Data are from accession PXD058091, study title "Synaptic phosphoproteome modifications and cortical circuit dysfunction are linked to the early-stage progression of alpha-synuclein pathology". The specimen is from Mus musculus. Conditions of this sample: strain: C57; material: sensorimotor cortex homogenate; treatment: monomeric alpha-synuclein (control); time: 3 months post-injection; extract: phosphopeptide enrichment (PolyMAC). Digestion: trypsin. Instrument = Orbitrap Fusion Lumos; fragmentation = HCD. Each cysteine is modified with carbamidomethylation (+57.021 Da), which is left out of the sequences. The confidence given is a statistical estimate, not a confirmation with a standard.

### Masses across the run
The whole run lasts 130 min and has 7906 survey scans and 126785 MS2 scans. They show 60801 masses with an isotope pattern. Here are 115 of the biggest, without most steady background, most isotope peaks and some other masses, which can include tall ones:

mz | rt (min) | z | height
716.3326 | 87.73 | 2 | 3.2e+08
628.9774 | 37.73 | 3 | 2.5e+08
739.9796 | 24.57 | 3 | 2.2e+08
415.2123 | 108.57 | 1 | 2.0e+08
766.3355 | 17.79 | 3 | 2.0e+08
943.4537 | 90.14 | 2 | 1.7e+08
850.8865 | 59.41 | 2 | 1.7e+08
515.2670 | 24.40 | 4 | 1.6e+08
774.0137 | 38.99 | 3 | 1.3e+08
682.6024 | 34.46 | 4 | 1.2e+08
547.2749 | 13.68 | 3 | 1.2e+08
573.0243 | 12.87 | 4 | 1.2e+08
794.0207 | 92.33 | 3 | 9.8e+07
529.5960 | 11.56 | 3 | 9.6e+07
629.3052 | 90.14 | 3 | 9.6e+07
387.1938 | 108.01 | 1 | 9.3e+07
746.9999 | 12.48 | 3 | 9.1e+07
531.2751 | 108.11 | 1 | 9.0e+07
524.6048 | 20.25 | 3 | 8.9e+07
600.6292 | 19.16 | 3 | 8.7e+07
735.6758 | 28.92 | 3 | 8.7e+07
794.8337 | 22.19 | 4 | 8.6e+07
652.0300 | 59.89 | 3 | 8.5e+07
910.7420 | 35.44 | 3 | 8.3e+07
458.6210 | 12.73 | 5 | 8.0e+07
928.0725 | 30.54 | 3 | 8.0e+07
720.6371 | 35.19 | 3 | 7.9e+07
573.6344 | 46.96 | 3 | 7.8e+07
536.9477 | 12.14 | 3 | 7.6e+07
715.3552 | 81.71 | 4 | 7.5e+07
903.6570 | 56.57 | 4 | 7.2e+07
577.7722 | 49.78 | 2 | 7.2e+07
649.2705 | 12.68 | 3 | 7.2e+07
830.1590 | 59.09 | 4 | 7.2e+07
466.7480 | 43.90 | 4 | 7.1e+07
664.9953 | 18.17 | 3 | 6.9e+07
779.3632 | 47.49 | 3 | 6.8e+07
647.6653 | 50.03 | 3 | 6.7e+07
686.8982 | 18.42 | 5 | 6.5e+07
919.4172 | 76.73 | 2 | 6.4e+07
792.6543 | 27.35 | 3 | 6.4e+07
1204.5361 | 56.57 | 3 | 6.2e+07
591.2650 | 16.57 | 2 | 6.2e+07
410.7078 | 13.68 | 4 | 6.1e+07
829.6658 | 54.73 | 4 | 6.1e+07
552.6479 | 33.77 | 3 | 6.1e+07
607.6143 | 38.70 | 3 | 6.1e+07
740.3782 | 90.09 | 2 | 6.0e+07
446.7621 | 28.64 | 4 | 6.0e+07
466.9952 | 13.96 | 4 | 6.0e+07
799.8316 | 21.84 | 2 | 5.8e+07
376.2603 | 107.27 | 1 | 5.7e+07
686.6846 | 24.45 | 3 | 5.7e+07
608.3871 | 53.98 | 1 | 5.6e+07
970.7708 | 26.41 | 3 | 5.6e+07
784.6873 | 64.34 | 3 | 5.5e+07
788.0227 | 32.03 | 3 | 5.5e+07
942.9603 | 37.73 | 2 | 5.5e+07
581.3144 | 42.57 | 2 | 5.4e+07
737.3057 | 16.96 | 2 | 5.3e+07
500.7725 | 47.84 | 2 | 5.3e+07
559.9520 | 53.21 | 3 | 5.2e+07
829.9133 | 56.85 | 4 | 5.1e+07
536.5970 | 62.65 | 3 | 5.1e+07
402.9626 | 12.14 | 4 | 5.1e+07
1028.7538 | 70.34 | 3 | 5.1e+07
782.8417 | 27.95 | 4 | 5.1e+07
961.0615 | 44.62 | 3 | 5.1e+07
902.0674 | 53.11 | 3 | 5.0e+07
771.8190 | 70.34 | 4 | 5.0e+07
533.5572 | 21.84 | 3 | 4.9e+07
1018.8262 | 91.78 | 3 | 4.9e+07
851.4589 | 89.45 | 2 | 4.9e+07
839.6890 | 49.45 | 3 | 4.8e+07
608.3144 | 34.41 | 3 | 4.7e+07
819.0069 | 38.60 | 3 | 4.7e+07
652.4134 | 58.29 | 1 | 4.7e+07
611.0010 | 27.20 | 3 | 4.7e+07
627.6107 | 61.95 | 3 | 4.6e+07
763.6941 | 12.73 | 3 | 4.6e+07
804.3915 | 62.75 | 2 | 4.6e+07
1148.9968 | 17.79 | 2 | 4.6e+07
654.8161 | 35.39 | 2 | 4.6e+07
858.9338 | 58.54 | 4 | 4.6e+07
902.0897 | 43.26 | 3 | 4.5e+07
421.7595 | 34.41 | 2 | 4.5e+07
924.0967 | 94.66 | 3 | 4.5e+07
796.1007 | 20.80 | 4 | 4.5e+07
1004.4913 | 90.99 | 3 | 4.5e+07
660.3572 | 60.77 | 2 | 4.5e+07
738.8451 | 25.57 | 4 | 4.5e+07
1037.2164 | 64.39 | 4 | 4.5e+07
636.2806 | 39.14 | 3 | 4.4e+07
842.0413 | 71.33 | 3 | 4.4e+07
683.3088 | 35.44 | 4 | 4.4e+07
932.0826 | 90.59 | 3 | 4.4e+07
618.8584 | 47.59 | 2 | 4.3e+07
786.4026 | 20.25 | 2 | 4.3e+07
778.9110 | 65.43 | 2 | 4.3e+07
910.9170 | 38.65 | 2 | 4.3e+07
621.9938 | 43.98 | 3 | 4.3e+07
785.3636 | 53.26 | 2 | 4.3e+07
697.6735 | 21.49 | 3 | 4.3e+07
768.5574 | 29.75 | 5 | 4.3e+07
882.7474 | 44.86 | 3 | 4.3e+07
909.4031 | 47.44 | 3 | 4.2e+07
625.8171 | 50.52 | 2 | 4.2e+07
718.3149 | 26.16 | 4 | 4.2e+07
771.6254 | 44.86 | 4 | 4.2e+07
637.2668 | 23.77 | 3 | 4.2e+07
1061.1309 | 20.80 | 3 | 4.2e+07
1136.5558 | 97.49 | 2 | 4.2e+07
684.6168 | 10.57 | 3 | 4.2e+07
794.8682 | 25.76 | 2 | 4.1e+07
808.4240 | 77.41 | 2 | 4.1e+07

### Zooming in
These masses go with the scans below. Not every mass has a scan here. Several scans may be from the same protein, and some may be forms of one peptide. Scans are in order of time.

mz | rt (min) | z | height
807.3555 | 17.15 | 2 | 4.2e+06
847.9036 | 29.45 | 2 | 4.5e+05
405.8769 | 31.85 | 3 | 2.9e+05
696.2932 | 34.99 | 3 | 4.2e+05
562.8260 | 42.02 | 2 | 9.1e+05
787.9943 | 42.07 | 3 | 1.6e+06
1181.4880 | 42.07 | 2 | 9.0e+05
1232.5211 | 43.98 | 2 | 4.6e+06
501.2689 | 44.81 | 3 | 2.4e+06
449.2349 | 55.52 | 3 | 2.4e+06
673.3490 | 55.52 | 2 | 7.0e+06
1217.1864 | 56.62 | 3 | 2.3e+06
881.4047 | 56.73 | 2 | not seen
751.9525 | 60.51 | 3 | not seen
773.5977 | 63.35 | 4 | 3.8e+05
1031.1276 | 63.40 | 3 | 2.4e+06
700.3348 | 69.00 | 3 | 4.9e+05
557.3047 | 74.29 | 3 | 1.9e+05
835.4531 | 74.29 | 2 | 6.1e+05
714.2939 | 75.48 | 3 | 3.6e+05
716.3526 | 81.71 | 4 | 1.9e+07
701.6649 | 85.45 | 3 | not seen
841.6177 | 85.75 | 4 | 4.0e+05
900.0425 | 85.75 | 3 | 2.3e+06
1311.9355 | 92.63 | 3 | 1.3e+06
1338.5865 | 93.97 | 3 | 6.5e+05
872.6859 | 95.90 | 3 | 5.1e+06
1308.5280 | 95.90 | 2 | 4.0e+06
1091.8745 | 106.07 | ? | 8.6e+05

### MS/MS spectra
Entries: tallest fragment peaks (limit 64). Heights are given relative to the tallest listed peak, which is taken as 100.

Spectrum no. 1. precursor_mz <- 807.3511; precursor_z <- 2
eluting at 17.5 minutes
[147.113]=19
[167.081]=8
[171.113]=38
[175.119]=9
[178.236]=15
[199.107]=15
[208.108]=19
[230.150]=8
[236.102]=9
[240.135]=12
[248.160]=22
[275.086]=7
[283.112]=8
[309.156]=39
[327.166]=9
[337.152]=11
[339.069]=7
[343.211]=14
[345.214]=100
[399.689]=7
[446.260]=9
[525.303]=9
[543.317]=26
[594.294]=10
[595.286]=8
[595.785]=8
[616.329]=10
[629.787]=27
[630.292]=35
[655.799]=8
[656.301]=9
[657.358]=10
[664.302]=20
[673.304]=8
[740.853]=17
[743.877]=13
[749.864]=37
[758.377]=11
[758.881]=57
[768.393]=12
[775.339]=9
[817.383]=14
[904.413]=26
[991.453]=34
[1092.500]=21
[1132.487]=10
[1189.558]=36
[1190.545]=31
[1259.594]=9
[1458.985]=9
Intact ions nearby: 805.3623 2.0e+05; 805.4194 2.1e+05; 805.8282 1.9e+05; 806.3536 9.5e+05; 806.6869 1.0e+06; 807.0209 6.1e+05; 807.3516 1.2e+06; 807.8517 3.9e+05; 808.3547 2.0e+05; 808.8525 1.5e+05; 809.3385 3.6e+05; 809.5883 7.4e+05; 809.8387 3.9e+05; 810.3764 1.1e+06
Likeliest peptide: LGSS[Phospho]PTSSCNPTPTK
Reliability: strong
Other contenders: LGS[Phospho]SPTSSCNPTPTK, very weak
Peak annotations, assuming the first: y1 = 147.113 | b2 = 171.113 | PT internal = 199.107 | a3 = 230.150 | b3-H2O = 240.135 | y2 = 248.160 | b4-H3PO4 = 327.166 | y3 = 345.214 | y4 = 446.260 | y5-H2O = 525.303 | y5 = 543.317 | y11++ = 595.286 | y11++ isotope = 595.785 | y12-H3PO4++ = 629.787 | y12-H3PO4++ isotope = 630.292 | y6 = 657.358 | y13-H3PO4++ = 673.304 | y7 = 817.383 | y8 = 904.413 | y9 = 991.453 | y10 = 1092.500 | y11 = 1189.558

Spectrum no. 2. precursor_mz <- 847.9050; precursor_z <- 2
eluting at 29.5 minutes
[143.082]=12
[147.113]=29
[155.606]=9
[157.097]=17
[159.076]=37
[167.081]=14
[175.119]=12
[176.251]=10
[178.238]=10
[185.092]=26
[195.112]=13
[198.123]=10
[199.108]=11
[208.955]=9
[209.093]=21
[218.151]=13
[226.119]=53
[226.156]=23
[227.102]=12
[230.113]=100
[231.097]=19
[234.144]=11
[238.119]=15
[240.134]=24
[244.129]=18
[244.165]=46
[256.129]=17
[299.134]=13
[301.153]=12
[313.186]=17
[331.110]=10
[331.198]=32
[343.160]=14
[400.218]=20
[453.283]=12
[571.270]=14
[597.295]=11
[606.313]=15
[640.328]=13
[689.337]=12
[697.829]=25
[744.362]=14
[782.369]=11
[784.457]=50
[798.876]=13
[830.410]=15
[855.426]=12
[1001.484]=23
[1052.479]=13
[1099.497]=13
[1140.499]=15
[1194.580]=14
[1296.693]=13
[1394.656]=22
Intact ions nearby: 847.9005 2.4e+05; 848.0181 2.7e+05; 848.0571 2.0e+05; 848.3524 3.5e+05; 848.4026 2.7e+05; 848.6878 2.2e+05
Likeliest peptide: SAAAPSAS[Phospho]STPTAIASPK
Reliability: weak
Other contenders: SAAAPSASS[Phospho]TPTAIASPK, very weak; SAAAPSASST[Phospho]PTAIASPK, very weak; SAAAPS[Phospho]ASSTPTAIASPK, very weak
Peak annotations, assuming the first: y1 = 147.113 | b2 = 159.076 | y2-H2O = 226.156 | b3 = 230.113 | APS-H2O internal = 238.119 | AAP internal = 240.134 | y2 = 244.165 | APS internal = 256.129 | b4 = 301.153 | y3-H2O = 313.186 | y3 = 331.198 | y14++ = 697.829 | y8 = 784.457 | y14 = 1394.656

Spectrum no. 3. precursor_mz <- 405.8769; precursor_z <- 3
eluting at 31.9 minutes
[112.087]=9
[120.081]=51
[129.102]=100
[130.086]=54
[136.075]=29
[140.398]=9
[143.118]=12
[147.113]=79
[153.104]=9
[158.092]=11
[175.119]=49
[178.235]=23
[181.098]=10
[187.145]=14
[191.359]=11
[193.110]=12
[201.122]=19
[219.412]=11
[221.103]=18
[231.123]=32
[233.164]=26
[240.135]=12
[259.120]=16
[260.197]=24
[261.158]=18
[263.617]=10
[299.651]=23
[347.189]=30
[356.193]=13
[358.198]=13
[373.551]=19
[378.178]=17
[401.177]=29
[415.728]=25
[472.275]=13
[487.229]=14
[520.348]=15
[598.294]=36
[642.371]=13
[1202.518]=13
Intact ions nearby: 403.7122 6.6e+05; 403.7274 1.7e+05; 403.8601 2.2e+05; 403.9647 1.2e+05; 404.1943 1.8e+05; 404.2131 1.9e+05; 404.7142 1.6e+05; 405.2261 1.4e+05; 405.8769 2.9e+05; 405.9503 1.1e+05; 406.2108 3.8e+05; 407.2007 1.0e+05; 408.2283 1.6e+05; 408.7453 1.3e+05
Likeliest peptide: not identified

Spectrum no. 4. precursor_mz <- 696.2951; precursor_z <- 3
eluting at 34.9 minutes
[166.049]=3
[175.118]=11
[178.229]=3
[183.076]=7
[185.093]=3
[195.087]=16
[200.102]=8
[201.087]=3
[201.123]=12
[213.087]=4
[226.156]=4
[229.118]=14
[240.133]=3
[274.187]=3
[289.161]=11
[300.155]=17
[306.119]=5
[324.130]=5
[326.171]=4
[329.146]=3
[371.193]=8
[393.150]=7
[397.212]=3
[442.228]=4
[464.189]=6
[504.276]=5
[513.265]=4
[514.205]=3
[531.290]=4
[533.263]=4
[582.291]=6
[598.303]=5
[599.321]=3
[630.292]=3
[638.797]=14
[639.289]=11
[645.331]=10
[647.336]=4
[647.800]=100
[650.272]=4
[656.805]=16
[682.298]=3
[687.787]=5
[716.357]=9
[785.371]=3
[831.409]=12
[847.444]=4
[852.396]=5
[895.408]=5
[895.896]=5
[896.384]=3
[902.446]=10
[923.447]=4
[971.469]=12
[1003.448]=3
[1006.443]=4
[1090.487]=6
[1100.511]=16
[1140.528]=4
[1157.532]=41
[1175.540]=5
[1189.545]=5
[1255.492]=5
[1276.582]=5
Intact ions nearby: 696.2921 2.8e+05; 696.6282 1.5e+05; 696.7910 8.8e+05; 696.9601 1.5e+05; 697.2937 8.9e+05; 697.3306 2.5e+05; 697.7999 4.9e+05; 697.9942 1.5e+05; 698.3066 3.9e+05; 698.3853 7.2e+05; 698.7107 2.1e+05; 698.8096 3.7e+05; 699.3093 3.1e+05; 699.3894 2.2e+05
Likeliest peptide: AQSSAMHSVSSMS[Phospho]PDTEVR
Reliability: strong
Other contenders: AQSSAMHSVSS[Phospho]MSPDTEVR, very weak
Peak annotations, assuming the first: y1 = 175.118 | b2-NH3 = 183.076 | b2 = 200.102 | y2 = 274.187 | y4 = 504.276 | y12-H3PO4++ = 638.797 | y12++ = 687.787 | y6 = 716.357 | y7-H3PO4 = 785.371 | y9-H3PO4 = 1003.448 | y10-H3PO4 = 1090.487 | y11-H3PO4 = 1189.545 | y12-H3PO4 = 1276.582

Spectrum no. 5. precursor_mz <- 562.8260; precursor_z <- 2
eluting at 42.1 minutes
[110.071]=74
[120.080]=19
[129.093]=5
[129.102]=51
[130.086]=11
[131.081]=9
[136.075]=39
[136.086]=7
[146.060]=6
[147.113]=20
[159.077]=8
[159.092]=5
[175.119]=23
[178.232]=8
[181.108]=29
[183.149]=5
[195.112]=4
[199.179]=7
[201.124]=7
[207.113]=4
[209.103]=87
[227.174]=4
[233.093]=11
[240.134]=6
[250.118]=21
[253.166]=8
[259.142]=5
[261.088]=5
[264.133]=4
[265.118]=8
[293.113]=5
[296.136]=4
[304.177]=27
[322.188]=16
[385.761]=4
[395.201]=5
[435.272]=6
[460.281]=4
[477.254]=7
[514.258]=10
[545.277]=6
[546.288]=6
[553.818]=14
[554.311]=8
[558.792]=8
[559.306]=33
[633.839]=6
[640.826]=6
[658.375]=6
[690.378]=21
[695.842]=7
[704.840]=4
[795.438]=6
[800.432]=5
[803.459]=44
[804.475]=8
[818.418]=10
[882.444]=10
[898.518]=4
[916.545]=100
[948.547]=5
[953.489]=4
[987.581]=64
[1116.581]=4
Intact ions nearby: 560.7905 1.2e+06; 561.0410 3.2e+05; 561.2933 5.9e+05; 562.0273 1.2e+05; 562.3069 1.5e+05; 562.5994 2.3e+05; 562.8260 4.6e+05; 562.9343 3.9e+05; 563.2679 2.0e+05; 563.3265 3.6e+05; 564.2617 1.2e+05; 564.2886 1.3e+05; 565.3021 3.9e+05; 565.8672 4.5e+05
Likeliest peptide: HALLETALTR
Reliability: very strong
Other contenders: n/a
Peak annotations: immonium H = 110.071 | y1 = 175.119 | a2 = 181.108 | LL-CO internal = 199.179 | b2 = 209.103 | LL internal = 227.174 | y2-NH3 = 259.142 | b3-H2O = 304.177 | b3 = 322.188 | b4 = 435.272 | y4 = 460.281 | precursor-H2O++ = 553.818 | precursor-NH3++ = 554.311 | y6 = 690.378 | y7 = 803.459 | y8 = 916.545 | y9 = 987.581

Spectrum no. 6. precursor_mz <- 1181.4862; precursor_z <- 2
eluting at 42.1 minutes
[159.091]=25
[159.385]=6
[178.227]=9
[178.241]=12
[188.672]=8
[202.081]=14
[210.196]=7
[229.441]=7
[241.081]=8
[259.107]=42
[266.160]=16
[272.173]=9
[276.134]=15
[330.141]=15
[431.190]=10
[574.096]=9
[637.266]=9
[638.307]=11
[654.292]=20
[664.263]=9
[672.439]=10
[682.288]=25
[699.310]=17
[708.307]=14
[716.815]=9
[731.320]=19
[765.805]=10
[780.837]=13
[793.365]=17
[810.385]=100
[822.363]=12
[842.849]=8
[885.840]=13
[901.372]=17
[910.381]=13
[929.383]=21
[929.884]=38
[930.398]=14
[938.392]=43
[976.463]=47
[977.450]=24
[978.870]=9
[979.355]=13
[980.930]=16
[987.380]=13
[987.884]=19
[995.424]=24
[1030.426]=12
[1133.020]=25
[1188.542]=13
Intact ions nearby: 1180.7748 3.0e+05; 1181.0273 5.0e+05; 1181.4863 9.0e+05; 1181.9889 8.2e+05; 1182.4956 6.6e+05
Likeliest peptide: SNQTNHKPS[Phospho]PDQDEEEGIWA
Reliability: very strong
Other contenders: n/a
Peak annotations: immonium W = 159.091 | b2 = 202.081 | HK internal = 266.160 | y2 = 276.134 | b3 = 330.141 | b4 = 431.190 | a6 = 654.292 | b6 = 682.288 | b14-H3PO4++ = 780.837 | b7-NH3 = 793.365 | b7 = 810.385 | b15-NH3++ = 885.840 | b17-H3PO4++ = 938.392 | b9-H3PO4 = 976.463 | b17-NH3++ = 978.870 | b17++ = 987.380 | b17++ isotope = 987.884 | b11-H3PO4 = 1188.542

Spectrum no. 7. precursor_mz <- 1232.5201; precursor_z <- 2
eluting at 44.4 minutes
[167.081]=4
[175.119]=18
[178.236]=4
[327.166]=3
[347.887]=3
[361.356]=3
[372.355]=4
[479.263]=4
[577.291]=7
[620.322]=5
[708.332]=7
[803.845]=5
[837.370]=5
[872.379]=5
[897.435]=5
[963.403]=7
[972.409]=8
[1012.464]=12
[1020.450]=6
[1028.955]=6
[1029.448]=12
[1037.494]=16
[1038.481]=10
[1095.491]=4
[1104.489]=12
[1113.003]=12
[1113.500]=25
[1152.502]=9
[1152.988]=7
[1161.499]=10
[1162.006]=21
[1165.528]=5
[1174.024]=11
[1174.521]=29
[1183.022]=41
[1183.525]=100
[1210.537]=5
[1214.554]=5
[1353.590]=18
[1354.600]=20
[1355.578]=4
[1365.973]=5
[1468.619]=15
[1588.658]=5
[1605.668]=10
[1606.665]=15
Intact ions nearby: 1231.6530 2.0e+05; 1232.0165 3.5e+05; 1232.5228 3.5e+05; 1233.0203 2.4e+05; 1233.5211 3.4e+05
Likeliest peptide: AS[Phospho]PALGSGHHDGSGDSLEMSSLDR at M+1
Reliability: moderate
Other contenders: ASPALGS[Phospho]GHHDGSGDSLEMSSLDR at M+1, very weak
Peak annotations, assuming the first: y1 = 175.119 | b6-H3PO4 = 479.263 | y5 = 577.291 | y6 = 708.332 | y7 = 837.370 | b10-H3PO4 = 897.435 | y19-H2O++ = 963.403 | y19++ = 972.409 | b11-H3PO4 = 1012.464 | y9-NH3 = 1020.450 | y20++ = 1028.955 | y20++ isotope = 1029.448 | y9 = 1037.494 | y22-NH3++ = 1104.489 | y22++ = 1113.003 | y22++ isotope = 1113.500 | y10 = 1152.502 | precursor-H3PO4++ = 1183.022 | precursor-H3PO4++ isotope = 1183.525 | y13 = 1353.590 | y13 isotope = 1354.600 | y14 = 1468.619 | y15-NH3 = 1588.658 | y15 = 1605.668 | y15 isotope = 1606.665

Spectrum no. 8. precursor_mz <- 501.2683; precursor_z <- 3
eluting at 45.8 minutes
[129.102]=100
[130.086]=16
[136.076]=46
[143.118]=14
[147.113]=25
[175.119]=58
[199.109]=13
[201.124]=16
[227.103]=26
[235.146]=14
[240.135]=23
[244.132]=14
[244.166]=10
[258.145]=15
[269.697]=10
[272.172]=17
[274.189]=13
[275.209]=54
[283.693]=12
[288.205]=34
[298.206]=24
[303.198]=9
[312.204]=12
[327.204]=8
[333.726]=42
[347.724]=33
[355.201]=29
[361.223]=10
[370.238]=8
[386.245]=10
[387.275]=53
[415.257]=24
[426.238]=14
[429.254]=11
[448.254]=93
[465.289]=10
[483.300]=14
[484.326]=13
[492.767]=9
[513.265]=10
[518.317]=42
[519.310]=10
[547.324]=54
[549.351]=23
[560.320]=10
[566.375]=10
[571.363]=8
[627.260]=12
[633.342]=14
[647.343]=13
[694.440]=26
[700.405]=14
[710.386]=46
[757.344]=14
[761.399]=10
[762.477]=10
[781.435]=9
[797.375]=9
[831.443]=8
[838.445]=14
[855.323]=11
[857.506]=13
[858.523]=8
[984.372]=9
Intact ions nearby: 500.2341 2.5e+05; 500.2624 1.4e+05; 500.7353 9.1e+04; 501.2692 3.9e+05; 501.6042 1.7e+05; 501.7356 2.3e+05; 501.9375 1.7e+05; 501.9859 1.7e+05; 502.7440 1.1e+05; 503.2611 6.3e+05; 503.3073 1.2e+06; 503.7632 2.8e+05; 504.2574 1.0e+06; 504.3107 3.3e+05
Likeliest peptide: RKLS[Phospho]VGAYVSSVR
Reliability: very strong
Other contenders: n/a
Peak annotations: immonium Y = 136.076 | y1 = 175.119 | y2 = 274.189 | b5-H3PO4++ = 283.693 | b6-H3PO4++ = 312.204 | b7-H3PO4++ = 347.724 | y3 = 361.223 | b8-H3PO4++ = 429.254 | y4 = 448.254 | y5 = 547.324 | y11-H3PO4++ = 560.320 | b5-H3PO4 = 566.375 | b7-H3PO4 = 694.440 | y6 = 710.386 | y7 = 781.435 | y8 = 838.445 | b8-H3PO4 = 857.506

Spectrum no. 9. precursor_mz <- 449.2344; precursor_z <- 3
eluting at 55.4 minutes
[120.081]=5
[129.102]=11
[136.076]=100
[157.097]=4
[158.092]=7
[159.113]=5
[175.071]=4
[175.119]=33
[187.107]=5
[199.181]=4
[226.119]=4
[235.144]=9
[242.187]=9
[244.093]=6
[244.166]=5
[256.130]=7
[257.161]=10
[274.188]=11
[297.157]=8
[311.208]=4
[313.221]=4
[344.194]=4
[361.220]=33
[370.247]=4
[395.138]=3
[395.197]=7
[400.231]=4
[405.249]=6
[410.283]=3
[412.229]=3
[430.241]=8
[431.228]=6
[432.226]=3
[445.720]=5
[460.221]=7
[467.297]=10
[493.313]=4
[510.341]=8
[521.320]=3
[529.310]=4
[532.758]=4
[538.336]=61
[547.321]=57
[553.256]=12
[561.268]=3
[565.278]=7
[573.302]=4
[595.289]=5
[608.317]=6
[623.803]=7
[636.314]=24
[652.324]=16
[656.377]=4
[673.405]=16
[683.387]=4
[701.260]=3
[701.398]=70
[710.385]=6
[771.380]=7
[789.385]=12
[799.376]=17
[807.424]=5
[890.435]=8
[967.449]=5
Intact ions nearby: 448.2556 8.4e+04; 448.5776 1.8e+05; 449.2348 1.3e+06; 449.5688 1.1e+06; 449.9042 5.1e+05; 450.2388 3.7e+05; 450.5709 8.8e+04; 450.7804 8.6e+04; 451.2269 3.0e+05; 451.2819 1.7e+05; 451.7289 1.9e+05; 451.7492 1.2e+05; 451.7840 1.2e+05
Compared with scan 8, this peptide measures about 156.10 Da lighter. Recurring here: scan 8's y1, y2, y3, y5 and y6.
Likeliest peptide: KLS[Phospho]VGAYVSSVR
Reliability: very strong
Other contenders: n/a
Peak annotations: VG-CO internal = 129.102 | immonium Y = 136.076 | VG internal = 157.097 | y1-NH3 = 158.092 | VS-CO internal = 159.113 | SS internal = 175.071 | y1 = 175.119 | VS internal = 187.107 | b2 = 242.187 | y2-NH3 = 257.161 | y2 = 274.188 | b3-H3PO4 = 311.208 | y3-NH3 = 344.194 | y3 = 361.220 | y4-H2O = 430.241 | y4-NH3 = 431.228 | b5-H3PO4 = 467.297 | y5-H2O = 529.310 | b6-H3PO4 = 538.336 | y5 = 547.321 | b5 = 565.278 | a6 = 608.317 | b6 = 636.314 | b7-H3PO4 = 701.398 | y6 = 710.385 | a7 = 771.380 | b7 = 799.376

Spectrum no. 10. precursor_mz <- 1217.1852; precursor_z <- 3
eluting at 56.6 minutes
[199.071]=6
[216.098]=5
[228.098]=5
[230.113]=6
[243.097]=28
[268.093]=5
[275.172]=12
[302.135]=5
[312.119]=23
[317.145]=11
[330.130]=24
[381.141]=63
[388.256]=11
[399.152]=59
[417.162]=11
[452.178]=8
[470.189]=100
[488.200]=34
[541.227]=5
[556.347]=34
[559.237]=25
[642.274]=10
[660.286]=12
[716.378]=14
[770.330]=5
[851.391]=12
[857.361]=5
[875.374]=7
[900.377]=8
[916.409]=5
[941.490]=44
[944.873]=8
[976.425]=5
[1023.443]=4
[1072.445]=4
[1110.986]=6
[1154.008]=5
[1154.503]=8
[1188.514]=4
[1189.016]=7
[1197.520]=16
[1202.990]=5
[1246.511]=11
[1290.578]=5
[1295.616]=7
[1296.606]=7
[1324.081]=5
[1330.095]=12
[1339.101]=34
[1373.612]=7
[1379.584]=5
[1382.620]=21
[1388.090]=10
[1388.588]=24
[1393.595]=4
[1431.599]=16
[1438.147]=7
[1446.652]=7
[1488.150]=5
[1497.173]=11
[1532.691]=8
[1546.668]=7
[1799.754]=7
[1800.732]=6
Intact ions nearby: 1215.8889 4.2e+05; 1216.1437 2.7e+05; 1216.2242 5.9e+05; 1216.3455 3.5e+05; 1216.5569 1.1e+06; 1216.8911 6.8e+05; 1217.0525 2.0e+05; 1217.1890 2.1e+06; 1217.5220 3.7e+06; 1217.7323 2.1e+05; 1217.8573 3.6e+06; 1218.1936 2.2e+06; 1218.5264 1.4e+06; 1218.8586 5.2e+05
Likeliest peptide: AESSAATQS[Phospho]PSVSSSSSGAEPSALGGGGGS[Phospho]PGACPALGAK
Reliability: very weak
Other contenders: AESS[Phospho]AATQSPSVSSSSSGAEPSALGGGGGS[Phospho]PGACPALGAK, very weak; AESSAAT[Phospho]QSPSVSSSSSGAEPSALGGGGGS[Phospho]PGACPALGAK, very weak; AES[Phospho]SAATQSPSVSSSSSGAEPSALGGGGGS[Phospho]PGACPALGAK, very weak
Peak annotations, assuming the first: y3 = 275.172 | y4 = 388.256 | y6 = 556.347 | y7 = 716.378 | y10 = 941.490 | y16-H3PO4 = 1295.616 | y16 = 1393.595

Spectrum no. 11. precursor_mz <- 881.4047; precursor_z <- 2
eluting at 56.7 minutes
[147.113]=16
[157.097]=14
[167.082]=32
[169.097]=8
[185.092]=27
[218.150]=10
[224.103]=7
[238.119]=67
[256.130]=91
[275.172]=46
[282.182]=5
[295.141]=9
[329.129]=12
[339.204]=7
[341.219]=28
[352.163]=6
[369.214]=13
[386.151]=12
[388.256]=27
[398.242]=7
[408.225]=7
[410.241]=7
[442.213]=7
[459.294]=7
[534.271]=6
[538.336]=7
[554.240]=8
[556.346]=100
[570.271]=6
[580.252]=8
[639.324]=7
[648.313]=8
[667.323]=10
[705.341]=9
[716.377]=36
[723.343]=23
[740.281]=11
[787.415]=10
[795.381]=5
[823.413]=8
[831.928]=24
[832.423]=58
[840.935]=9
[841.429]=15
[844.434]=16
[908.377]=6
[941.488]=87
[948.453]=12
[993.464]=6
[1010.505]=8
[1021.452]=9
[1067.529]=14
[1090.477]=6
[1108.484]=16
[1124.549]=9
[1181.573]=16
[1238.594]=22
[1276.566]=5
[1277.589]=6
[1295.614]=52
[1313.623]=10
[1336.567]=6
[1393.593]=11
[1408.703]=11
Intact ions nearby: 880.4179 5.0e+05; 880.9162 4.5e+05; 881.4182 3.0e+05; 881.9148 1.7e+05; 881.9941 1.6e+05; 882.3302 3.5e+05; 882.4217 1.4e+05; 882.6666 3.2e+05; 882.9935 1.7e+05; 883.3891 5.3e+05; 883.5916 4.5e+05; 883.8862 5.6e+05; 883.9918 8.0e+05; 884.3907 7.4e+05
Likeliest peptide: PSALGGGGGS[Phospho]PGACPALGAK
Reliability: very strong
Other contenders: n/a
Peak annotations: y1 = 147.113 | a2 = 157.097 | b2-H2O = 167.082 | PA internal = 169.097 | b2 = 185.092 | y2 = 218.150 | b3-H2O = 238.119 | b3 = 256.130 | y3 = 275.172 | PAL internal = 282.182 | ACP internal = 329.129 | PALG internal = 339.204 | a4 = 341.219 | b4 = 369.214 | PGAC internal = 386.151 | y4 = 388.256 | b5-H2O = 408.225 | PALGA internal = 410.241 | CPAL internal = 442.213 | y5 = 459.294 | y12-H3PO4++ = 534.271 | PGACPA internal = 554.240 | y6 = 556.346 | y16-H3PO4++ = 648.313 | y7 = 716.377 | b10-H3PO4 = 723.343 | y8 = 787.415 | precursor-H3PO4++ = 832.423 | y9 = 844.434 | y10 = 941.488 | b13-H3PO4 = 948.453 | y11-H3PO4 = 1010.505 | y12-H3PO4 = 1067.529 | y11-H2O = 1090.477 | y11 = 1108.484 | y13-H3PO4 = 1124.549 | y14-H3PO4 = 1181.573 | y15-H3PO4 = 1238.594 | b16-H3PO4 = 1276.566 | y16-H3PO4 = 1295.614 | y15 = 1336.567 | y16 = 1393.593 | y17-H3PO4 = 1408.703

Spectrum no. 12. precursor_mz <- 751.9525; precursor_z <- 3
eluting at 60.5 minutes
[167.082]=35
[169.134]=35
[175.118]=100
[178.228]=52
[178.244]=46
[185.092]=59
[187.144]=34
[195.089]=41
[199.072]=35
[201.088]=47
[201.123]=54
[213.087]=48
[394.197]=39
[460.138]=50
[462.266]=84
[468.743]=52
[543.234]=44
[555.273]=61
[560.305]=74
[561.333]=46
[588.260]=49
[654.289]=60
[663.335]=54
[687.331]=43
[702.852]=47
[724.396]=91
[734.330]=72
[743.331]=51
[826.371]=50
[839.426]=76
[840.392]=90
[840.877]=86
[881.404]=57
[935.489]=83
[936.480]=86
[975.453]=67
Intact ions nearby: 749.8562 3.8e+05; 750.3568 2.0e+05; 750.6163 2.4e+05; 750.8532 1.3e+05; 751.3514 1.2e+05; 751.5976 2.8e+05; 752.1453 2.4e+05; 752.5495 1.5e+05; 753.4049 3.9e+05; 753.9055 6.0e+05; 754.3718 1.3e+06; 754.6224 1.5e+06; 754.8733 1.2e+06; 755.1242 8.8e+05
Likeliest peptide: unknown

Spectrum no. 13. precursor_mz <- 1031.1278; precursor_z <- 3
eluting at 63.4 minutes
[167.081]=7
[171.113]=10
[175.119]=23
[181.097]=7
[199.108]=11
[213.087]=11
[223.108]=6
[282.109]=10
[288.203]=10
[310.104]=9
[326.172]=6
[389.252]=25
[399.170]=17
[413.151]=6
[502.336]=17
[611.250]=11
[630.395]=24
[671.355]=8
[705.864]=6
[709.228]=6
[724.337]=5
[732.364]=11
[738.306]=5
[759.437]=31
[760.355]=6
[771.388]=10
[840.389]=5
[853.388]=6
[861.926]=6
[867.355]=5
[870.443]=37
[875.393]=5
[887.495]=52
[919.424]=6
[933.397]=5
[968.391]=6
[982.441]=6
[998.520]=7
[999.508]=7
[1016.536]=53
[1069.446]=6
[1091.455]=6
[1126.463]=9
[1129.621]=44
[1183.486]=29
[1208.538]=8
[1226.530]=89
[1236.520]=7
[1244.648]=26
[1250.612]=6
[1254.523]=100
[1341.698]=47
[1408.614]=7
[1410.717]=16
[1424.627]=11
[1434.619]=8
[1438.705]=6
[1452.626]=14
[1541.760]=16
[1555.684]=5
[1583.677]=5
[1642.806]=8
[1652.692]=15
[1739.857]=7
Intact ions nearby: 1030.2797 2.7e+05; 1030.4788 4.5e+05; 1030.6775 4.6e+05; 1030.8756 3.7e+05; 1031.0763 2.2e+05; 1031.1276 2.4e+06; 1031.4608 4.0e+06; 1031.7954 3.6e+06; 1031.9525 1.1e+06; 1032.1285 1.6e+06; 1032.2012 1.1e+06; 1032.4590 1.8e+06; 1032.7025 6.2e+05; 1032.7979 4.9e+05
Likeliest peptide: YSEDSRETTGGAPTMS[Phospho]PDLEQEQLTIR
Reliability: very strong
Other contenders: n/a
Peak annotations: PT-CO internal = 171.113 | y1 = 175.119 | PT-H2O internal = 181.097 | PT internal = 199.108 | PD internal = 213.087 | a2 = 223.108 | y2 = 288.203 | PDL internal = 326.172 | y3 = 389.252 | y4 = 502.336 | y5 = 630.395 | y11++ = 671.355 | y12-H3PO4++ = 705.864 | PTMS[Phospho]PD internal = 709.228 | b6 = 738.306 | y6 = 759.437 | y13-H3PO4++ = 771.388 | b7 = 867.355 | y15-H3PO4++ = 870.443 | y7 = 887.495 | y15++ = 919.424 | b8 = 968.391 | y8-H2O = 998.520 | y8-NH3 = 999.508 | y8 = 1016.536 | b9 = 1069.446 | b10 = 1126.463 | y9 = 1129.621 | b11 = 1183.486 | a12 = 1226.530 | b12-H2O = 1236.520 | y10 = 1244.648 | b12 = 1254.523 | y11 = 1341.698 | y12-H3PO4 = 1410.717 | a14 = 1424.627 | b14-H2O = 1434.619 | b14 = 1452.626 | y13-H3PO4 = 1541.760 | b15 = 1583.677 | y14-H3PO4 = 1642.806 | b16-H3PO4 = 1652.692 | y15-H3PO4 = 1739.857

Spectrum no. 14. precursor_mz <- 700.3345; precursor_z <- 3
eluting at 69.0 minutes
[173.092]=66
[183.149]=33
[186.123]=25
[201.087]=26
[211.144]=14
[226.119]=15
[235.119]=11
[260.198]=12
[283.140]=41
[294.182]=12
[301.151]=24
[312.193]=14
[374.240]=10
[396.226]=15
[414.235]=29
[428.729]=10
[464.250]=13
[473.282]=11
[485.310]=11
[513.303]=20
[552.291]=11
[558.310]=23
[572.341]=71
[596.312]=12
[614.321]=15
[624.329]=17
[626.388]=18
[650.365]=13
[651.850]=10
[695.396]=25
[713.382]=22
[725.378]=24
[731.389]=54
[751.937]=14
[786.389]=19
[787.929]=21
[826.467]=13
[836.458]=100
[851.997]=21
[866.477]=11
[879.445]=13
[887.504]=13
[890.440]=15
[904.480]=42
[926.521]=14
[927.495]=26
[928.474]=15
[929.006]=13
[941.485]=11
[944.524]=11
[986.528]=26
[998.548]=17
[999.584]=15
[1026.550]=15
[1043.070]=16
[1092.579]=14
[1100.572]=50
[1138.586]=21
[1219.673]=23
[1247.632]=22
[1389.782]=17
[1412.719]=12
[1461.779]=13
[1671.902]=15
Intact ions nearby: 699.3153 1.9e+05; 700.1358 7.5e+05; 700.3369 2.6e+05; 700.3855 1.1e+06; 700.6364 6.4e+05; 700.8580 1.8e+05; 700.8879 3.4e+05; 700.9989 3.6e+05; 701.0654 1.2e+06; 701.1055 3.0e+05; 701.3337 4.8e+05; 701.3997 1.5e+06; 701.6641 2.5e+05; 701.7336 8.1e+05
Likeliest peptide: DKGPAT[Phospho]PDVPHPDDLIGFK
Reliability: strong
Other contenders: n/a
Peak annotations: b2-H2O = 226.119 | b3-H2O = 283.140 | y2 = 294.182 | b3 = 301.151 | y13++ = 725.378 | y17-H3PO4++ = 879.445 | y8 = 904.480 | y10 = 1138.586

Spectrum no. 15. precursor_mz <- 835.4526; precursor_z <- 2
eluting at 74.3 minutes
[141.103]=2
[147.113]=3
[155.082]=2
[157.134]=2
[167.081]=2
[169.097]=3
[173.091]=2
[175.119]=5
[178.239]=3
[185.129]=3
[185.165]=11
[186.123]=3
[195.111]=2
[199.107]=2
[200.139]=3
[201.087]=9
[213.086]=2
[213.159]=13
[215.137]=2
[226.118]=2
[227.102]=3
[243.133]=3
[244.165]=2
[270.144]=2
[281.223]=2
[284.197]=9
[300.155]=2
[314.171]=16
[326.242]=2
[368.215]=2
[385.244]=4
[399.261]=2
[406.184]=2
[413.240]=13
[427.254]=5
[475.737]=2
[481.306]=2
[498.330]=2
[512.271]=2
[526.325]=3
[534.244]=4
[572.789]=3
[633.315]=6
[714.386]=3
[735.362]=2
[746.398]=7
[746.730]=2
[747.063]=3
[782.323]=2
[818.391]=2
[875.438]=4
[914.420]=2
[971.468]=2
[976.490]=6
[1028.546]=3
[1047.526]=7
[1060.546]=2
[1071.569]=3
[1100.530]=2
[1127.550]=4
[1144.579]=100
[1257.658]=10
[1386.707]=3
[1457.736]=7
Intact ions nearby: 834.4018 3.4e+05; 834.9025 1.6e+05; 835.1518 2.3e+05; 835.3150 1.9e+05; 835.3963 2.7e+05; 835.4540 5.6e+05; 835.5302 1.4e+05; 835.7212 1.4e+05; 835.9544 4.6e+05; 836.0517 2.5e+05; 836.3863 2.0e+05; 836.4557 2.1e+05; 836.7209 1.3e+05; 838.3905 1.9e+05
Likeliest peptide: VLAELPATELVQACR
Reliability: very strong
Other contenders: n/a
Peak annotations: PA-CO internal = 141.103 | AT-H2O internal = 155.082 | LA-CO internal = 157.134 | PA internal = 169.097 | AT internal = 173.091 | y1 = 175.119 | LA internal = 185.129 | a2 = 185.165 | AE internal = 201.087 | b2 = 213.159 | EL-CO internal = 215.137 | EL internal = 243.133 | PAT internal = 270.144 | b3 = 284.197 | LAE internal = 314.171 | a4 = 385.244 | y3 = 406.184 | b4 = 413.240 | LAEL internal = 427.254 | a5 = 498.330 | PATEL internal = 512.271 | b5 = 526.325 | y4 = 534.244 | y10++ = 572.789 | y5 = 633.315 | y6 = 746.398 | y7 = 875.438 | y8 = 976.490 | y9 = 1047.526 | y10-NH3 = 1127.550 | y10 = 1144.579 | y11 = 1257.658 | y12 = 1386.707 | y13 = 1457.736

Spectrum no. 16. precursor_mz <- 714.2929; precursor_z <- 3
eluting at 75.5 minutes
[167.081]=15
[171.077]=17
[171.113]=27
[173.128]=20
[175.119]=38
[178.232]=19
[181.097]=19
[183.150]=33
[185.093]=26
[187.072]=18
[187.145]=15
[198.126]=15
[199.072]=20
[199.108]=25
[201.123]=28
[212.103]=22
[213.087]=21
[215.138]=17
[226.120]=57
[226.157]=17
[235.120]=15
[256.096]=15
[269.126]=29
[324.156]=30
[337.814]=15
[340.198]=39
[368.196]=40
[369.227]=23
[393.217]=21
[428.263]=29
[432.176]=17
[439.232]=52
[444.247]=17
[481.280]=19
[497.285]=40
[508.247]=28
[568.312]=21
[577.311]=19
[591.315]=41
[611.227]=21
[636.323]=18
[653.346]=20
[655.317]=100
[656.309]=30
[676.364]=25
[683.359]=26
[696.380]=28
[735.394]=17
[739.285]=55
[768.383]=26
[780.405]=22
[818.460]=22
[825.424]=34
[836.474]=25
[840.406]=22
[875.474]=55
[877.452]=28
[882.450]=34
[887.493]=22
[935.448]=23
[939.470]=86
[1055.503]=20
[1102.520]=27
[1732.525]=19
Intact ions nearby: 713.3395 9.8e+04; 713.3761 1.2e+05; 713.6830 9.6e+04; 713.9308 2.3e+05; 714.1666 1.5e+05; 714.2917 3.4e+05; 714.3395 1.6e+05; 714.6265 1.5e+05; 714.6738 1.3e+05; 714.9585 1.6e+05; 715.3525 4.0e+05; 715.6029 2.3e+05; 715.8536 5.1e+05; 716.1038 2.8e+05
Likeliest peptide: GASS[Phospho]PDMEPSYGGGLFDM[Oxidation]VK
Reliability: weak
Other contenders: GASSPDMEPS[Phospho]YGGGLFDM[Oxidation]VK, very weak; GAS[Phospho]SPDMEPSYGGGLFDM[Oxidation]VK, very weak; GASSPDMEPSY[Phospho]GGGLFDM[Oxidation]VK, very weak
Peak annotations, assuming the first: y3 = 393.217 | y4-CH4SO = 444.247 | y4 = 508.247 | y5-CH4SO = 591.315 | y5 = 655.317 | y6 = 768.383 | y7 = 825.424 | y9-CH4SO = 875.474 | y8 = 882.450 | y9 = 939.470 | y10 = 1102.520

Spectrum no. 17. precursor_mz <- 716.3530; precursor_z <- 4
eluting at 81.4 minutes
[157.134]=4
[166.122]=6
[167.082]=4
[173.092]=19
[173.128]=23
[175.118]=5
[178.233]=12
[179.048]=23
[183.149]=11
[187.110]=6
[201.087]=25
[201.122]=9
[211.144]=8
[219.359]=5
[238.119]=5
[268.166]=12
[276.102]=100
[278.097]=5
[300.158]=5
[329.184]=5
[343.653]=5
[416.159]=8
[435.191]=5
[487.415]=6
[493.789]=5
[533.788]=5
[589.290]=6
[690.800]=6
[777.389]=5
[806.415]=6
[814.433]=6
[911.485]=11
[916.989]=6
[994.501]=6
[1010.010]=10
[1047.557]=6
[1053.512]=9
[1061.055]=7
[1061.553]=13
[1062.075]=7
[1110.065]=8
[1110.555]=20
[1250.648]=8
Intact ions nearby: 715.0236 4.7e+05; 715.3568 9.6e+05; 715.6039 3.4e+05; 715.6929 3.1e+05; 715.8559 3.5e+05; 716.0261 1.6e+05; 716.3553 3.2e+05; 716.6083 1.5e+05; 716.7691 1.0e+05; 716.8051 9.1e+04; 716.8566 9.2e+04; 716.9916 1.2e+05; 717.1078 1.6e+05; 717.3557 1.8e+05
Likeliest peptide: AEVSSSIYFHKPRES[Phospho]PPLLPLGTPC
Reliability: weak
Other contenders: AEVSSSIY[Phospho]FHKPRESPPLLPLGTPC, very weak; AEVSSS[Phospho]IYFHKPRESPPLLPLGTPC, very weak; AEVSS[Phospho]SIYFHKPRESPPLLPLGTPC, very weak
Peak annotations, assuming the first: a2 = 173.092 | SI-CO internal = 173.128 | y1 = 179.048 | PL-CO internal = 183.149 | VS internal = 187.110 | b2 = 201.087 | SI internal = 201.122 | PL internal = 211.144 | PLG internal = 268.166 | y2 = 276.102 | b3 = 300.158 | y4-H2O = 416.159 | b18++ = 1053.512 | b19-H3PO4++ = 1061.055 | b19-H3PO4++ isotope = 1061.553 | b19++ = 1110.065

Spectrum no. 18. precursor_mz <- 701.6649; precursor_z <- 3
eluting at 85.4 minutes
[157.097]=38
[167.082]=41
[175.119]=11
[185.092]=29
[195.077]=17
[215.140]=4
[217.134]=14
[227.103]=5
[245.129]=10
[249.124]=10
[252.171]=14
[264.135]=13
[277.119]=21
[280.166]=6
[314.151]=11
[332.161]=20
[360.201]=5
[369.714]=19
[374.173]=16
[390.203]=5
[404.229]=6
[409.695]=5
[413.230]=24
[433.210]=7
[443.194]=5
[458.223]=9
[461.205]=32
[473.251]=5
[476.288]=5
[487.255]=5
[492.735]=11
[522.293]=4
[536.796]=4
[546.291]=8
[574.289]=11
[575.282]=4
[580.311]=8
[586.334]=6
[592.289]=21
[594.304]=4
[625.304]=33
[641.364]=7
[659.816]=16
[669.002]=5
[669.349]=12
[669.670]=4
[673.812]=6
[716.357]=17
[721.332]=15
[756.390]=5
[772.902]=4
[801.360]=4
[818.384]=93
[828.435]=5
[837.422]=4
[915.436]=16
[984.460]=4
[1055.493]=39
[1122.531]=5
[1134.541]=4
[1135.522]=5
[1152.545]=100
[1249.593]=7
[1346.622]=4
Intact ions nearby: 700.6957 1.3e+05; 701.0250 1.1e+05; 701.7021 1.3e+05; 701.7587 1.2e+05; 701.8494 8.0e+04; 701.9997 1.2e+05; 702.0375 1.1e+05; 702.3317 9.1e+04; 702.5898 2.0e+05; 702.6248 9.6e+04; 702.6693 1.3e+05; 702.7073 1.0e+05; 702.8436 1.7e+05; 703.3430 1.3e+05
Likeliest peptide: ELSMLSLICSCFYPEPR at M+1
Reliability: weak
Other contenders: n/a
Peak annotations: y1 = 175.119 | a2 = 215.140 | a4 = 433.210 | b4-H2O = 443.194 | b4 = 461.205 | a5 = 546.291 | b5 = 574.289 | y11++ = 721.332 | b7-H2O = 756.390 | b10 = 1134.541

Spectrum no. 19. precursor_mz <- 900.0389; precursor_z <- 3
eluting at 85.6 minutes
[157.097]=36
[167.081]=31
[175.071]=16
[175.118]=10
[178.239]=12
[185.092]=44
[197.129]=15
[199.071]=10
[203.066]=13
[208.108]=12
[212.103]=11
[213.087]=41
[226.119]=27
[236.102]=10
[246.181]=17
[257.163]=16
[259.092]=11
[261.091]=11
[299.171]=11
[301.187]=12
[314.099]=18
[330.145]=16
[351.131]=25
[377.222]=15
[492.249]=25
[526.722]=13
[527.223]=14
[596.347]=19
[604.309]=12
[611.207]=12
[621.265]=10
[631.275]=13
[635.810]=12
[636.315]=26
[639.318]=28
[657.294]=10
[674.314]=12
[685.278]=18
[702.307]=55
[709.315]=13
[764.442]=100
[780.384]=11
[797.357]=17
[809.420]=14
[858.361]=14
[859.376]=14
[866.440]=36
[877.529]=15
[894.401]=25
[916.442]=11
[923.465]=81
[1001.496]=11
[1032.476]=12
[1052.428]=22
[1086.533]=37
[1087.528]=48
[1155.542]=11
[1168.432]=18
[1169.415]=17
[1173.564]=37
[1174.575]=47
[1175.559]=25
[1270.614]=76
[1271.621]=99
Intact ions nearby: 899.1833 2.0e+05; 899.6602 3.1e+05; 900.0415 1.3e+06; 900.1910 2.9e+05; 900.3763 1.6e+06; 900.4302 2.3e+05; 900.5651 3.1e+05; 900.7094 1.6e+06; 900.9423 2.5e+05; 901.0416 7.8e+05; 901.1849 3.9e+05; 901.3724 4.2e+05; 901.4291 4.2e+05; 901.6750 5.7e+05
Likeliest peptide: DSENKGASS[Phospho]PDMEPSYGGGLFDMVK
Reliability: moderate
Other contenders: DSENKGAS[Phospho]SPDMEPSYGGGLFDMVK, very weak
Peak annotations, assuming the first: a2 = 175.071 | b2 = 203.066 | y2 = 246.181 | KGA internal = 257.163 | b3-H2O = 314.099 | y3 = 377.222 | y4 = 492.249 | b6 = 631.275 | y12++ = 635.810 | y5 = 639.318 | a7 = 674.314 | b7-NH3 = 685.278 | b7 = 702.307 | y7 = 809.420 | b9-H3PO4 = 858.361 | y8 = 866.440 | y9 = 923.465 | y10 = 1086.533 | y10 isotope = 1087.528 | y11-H2O = 1155.542 | b11 = 1168.432 | y11 = 1173.564 | y11 isotope = 1174.575 | y12 = 1270.614 | y12 isotope = 1271.621

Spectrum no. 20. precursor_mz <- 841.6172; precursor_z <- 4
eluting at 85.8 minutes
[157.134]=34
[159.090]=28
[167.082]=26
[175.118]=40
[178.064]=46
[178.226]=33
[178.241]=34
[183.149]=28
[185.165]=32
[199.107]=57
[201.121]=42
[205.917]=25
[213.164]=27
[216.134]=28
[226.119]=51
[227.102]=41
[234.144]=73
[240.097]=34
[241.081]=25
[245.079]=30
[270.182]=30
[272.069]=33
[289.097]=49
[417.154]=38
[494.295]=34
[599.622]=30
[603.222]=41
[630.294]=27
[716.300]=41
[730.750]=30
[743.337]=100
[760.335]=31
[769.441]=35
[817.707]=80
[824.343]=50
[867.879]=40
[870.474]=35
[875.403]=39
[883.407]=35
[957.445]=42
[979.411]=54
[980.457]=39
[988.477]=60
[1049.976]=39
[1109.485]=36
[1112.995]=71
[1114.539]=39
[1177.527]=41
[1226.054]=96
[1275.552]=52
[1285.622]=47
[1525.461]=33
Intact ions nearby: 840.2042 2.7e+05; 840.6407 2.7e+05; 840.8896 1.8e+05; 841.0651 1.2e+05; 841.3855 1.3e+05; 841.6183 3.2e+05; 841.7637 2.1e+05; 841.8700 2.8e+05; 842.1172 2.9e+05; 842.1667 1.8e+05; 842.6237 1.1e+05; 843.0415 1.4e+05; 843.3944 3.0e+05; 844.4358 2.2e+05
Likeliest peptide: CQQEGLVPEGS[Phospho]ADEERDHWQQFYFLSK
Reliability: strong
Other contenders: n/a
Peak annotations: immonium W = 159.090 | y2-H2O = 216.134 | y2 = 234.144 | GLV internal = 270.182 | b2-NH3 = 272.069 | b2 = 289.097 | b3 = 417.154 | y4 = 494.295 | b5 = 603.222 | b6 = 716.300 | y16++ = 1049.976 | y18-H3PO4++ = 1112.995 | y19-H3PO4++ = 1177.527 | y20-H3PO4++ = 1226.054

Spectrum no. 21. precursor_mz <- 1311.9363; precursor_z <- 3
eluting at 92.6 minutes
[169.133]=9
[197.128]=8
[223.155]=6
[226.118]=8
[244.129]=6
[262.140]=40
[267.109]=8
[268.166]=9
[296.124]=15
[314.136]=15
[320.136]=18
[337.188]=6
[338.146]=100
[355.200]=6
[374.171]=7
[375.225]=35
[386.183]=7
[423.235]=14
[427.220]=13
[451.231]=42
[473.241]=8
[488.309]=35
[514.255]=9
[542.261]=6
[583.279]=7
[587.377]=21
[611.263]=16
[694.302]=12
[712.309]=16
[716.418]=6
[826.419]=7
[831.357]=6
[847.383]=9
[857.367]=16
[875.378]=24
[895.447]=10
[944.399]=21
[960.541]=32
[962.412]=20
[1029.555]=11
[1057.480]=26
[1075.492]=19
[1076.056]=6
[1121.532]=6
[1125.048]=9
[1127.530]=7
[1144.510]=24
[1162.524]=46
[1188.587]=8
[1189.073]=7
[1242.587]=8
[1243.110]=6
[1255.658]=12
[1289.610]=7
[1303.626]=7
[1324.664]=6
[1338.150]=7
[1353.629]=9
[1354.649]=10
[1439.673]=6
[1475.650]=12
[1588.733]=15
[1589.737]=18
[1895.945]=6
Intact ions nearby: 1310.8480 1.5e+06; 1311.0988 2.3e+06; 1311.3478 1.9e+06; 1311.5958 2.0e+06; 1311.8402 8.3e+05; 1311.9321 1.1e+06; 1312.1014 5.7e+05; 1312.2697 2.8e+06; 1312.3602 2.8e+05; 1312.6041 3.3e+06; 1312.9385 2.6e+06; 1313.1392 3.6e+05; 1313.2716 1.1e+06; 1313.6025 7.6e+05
Likeliest peptide: AEHICTYSLSPSELPVASVEKDS[Phospho]PES[Phospho]PFEVIIDK
Reliability: moderate
Other contenders: AEHICTYSLSPSELPVAS[Phospho]VEKDSPES[Phospho]PFEVIIDK, very weak
Peak annotations, assuming the first: PV-CO internal = 169.133 | PV internal = 197.128 | b4++ = 226.118 | y2-H2O = 244.129 | y2 = 262.140 | EH internal = 267.109 | PVA internal = 268.166 | PSE-H2O internal = 296.124 | PSE internal = 314.136 | b3-H2O = 320.136 | b3 = 338.146 | PVAS internal = 355.200 | PFE internal = 374.171 | y3 = 375.225 | a4 = 423.235 | PSEL internal = 427.220 | b4 = 451.231 | PFEV internal = 473.241 | y4 = 488.309 | y5 = 587.377 | b5 = 611.263 | b6-H2O = 694.302 | b6 = 712.309 | y6 = 716.418 | a7 = 847.383 | b7-H2O = 857.367 | b7 = 875.378 | b8-H2O = 944.399 | y8 = 960.541 | b8 = 962.412 | y9-H3PO4 = 1029.555 | b9-H2O = 1057.480 | b9 = 1075.492 | y9 = 1127.530 | b10-H2O = 1144.510 | b10 = 1162.524 | y11-H3PO4 = 1255.658 | y11 = 1353.629 | b13 = 1475.650 | b14 = 1588.733 | b14 isotope = 1589.737

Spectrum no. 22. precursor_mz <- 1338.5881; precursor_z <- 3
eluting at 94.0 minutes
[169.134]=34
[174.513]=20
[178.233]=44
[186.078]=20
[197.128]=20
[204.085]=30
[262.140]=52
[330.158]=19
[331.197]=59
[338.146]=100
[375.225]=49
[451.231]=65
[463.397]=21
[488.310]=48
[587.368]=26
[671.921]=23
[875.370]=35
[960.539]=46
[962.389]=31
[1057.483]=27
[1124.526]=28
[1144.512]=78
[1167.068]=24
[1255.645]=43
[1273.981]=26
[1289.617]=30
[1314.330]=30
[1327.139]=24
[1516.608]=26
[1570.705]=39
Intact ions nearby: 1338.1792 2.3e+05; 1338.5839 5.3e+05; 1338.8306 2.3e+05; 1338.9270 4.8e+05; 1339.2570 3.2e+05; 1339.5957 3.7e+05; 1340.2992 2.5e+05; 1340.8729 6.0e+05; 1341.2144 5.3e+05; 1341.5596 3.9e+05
Likeliest peptide: AEHICTYSLS[Phospho]PSELPVASVEKDS[Phospho]PES[Phospho]PFEVIIDK
Reliability: weak
Other contenders: AEHICTYSLS[Phospho]PSELPVAS[Phospho]VEKDSPES[Phospho]PFEVIIDK, very weak; AEHICTYS[Phospho]LSPSELPVASVEKDS[Phospho]PES[Phospho]PFEVIIDK, very weak; AEHICTYSLSPS[Phospho]ELPVASVEKDS[Phospho]PES[Phospho]PFEVIIDK, very weak
Peak annotations, assuming the first: PV-CO internal = 169.134 | PV internal = 197.128 | y2 = 262.140 | b3 = 338.146 | y3 = 375.225 | b4 = 451.231 | y4 = 488.310 | b7 = 875.370 | y8 = 960.539 | b9-H2O = 1057.483 | b10-H3PO4 = 1144.512 | y11-H3PO4 = 1255.645 | b14-H3PO4 = 1570.705

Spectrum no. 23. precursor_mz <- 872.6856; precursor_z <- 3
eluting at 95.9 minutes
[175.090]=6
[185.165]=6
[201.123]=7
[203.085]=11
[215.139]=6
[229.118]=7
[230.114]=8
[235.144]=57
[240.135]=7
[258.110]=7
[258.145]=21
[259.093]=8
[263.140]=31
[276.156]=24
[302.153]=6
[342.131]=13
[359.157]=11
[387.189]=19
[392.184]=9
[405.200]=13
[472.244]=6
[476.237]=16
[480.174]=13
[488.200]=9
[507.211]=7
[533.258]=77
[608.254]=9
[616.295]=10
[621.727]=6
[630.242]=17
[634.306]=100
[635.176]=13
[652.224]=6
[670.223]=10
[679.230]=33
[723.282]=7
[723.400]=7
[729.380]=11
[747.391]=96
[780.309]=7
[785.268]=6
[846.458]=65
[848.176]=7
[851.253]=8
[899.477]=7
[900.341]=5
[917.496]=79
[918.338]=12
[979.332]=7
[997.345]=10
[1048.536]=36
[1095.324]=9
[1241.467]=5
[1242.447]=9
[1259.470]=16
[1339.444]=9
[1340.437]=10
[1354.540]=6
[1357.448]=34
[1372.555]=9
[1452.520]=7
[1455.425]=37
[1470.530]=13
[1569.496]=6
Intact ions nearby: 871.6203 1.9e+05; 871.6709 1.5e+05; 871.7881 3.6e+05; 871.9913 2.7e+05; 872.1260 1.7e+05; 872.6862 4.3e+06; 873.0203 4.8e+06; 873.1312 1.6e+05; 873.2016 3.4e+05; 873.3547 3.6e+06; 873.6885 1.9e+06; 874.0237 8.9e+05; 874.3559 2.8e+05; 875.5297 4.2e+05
Likeliest peptide: YVEDTDGS[Phospho]S[Phospho]PEDLMAVLTGAEEK
Reliability: very strong
Other contenders: n/a
Peak annotations: MA-CO internal = 175.090 | VE-CO internal = 201.123 | MA internal = 203.085 | LT internal = 215.139 | VE internal = 229.118 | TGA internal = 230.114 | a2 = 235.144 | GAE internal = 258.110 | y2-H2O = 258.145 | EE internal = 259.093 | b2 = 263.140 | y2 = 276.156 | MAV internal = 302.153 | PED internal = 342.131 | TGAE internal = 359.157 | y3-H2O = 387.189 | b3 = 392.184 | y3 = 405.200 | y4 = 476.237 | b4 = 507.211 | y5 = 533.258 | b5 = 608.254 | y6-H2O = 616.295 | y6 = 634.306 | b6 = 723.282 | y7-H2O = 729.380 | y7 = 747.391 | b7 = 780.309 | y8 = 846.458 | y9 = 917.496 | y10 = 1048.536 | b12-H3PO4 = 1357.448 | b12 = 1455.425 | b13-H3PO4 = 1470.530

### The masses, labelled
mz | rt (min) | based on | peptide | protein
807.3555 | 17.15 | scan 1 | LGSS[Phospho]PTSSCNPTPTK (site uncertain) | Specc1
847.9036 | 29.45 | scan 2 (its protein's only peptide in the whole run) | SAAAPSAS[Phospho]STPTAIASPK (site uncertain) | Gabra3 (rests on one peptide)
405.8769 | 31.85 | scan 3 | unknown | -
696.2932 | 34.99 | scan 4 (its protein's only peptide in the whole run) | AQSSAMHSVSSMS[Phospho]PDTEVR (site uncertain) | Ptpn1 (rests on one peptide)
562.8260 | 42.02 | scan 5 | HALLETALTR | Sfxn5
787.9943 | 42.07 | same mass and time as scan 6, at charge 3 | SNQTNHKPS[Phospho]PDQDEEEGIWA | a variant or close relative of Erc2
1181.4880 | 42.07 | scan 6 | SNQTNHKPS[Phospho]PDQDEEEGIWA | a variant or close relative of Erc2
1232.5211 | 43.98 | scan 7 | AS[Phospho]PALGSGHHDGSGDSLEMSSLDR at M+1 (site uncertain) | Tomm70
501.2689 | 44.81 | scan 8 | RKLS[Phospho]VGAYVSSVR | Sec23ip
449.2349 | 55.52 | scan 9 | KLS[Phospho]VGAYVSSVR | Sec23ip
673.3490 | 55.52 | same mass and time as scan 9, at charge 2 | KLS[Phospho]VGAYVSSVR | Sec23ip
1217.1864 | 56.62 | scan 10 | AESSAATQS[Phospho]PSVSSSSSGAEPSALGGGGGS[Phospho]PGACPALGAK (only a guess) | Rtn3, if the peptide is right
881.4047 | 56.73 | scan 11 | PSALGGGGGS[Phospho]PGACPALGAK | Rtn3
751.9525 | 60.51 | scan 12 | unknown | -
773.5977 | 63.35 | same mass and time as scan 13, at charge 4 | YSEDSRETTGGAPTMS[Phospho]PDLEQEQLTIR | Rtn3
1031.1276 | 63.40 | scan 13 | YSEDSRETTGGAPTMS[Phospho]PDLEQEQLTIR | Rtn3
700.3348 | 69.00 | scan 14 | DKGPAT[Phospho]PDVPHPDDLIGFK | Skic2
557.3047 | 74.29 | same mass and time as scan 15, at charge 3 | VLAELPATELVQACR | Fbxo2
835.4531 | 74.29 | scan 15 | VLAELPATELVQACR | Fbxo2
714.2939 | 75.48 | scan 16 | GASS[Phospho]PDMEPSYGGGLFDM[Oxidation]VK (site uncertain) | Dnajc6
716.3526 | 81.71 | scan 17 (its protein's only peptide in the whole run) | AEVSSSIYFHKPRES[Phospho]PPLLPLGTPC (only a guess) | Gpr37l1, if the peptide is right (rests on one peptide)
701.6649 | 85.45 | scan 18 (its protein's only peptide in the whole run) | ELSMLSLICSCFYPEPR at M+1 (only a guess) | Stmn2, if the peptide is right (rests on one peptide)
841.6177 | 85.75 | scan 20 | CQQEGLVPEGS[Phospho]ADEERDHWQQFYFLSK | Fbxo2
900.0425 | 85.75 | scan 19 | DSENKGASS[Phospho]PDMEPSYGGGLFDMVK (site uncertain) | Dnajc6
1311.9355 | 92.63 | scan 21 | AEHICTYSLSPSELPVASVEKDS[Phospho]PES[Phospho]PFEVIIDK (site uncertain) | Rtn3
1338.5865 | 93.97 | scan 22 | AEHICTYSLS[Phospho]PSELPVASVEKDS[Phospho]PES[Phospho]PFEVIIDK (site uncertain) | Rtn3
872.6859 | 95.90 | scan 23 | YVEDTDGS[Phospho]S[Phospho]PEDLMAVLTGAEEK | Rtn3
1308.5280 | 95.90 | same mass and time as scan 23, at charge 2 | YVEDTDGS[Phospho]S[Phospho]PEDLMAVLTGAEEK | Rtn3
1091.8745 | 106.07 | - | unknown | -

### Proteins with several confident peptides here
- Scans 8 and 9: 2 peptides of SEC23-interacting protein (Sec23ip, Q6NZC7). These scans cover residues 745-757 of its 998 residues.
- Scans 11, 13, 21, 22 and 23: 4 peptides of Reticulon-3 (Rtn3, Q9ES97). These scans cover residues 22-41, 208-241, 589-611 and 658-684 of its 964 residues. Scan 10 may belong here too.
- Scans 15 and 20: 2 peptides of F-box only protein 2 (Fbxo2, Q80UW2). These scans cover residues 62-76 and 96-122 of its 297 residues.
- Scans 16 and 19: 2 peptides of Auxilin (Dnajc6, Q80TZ3). These scans cover residues 28-52 of its 938 residues.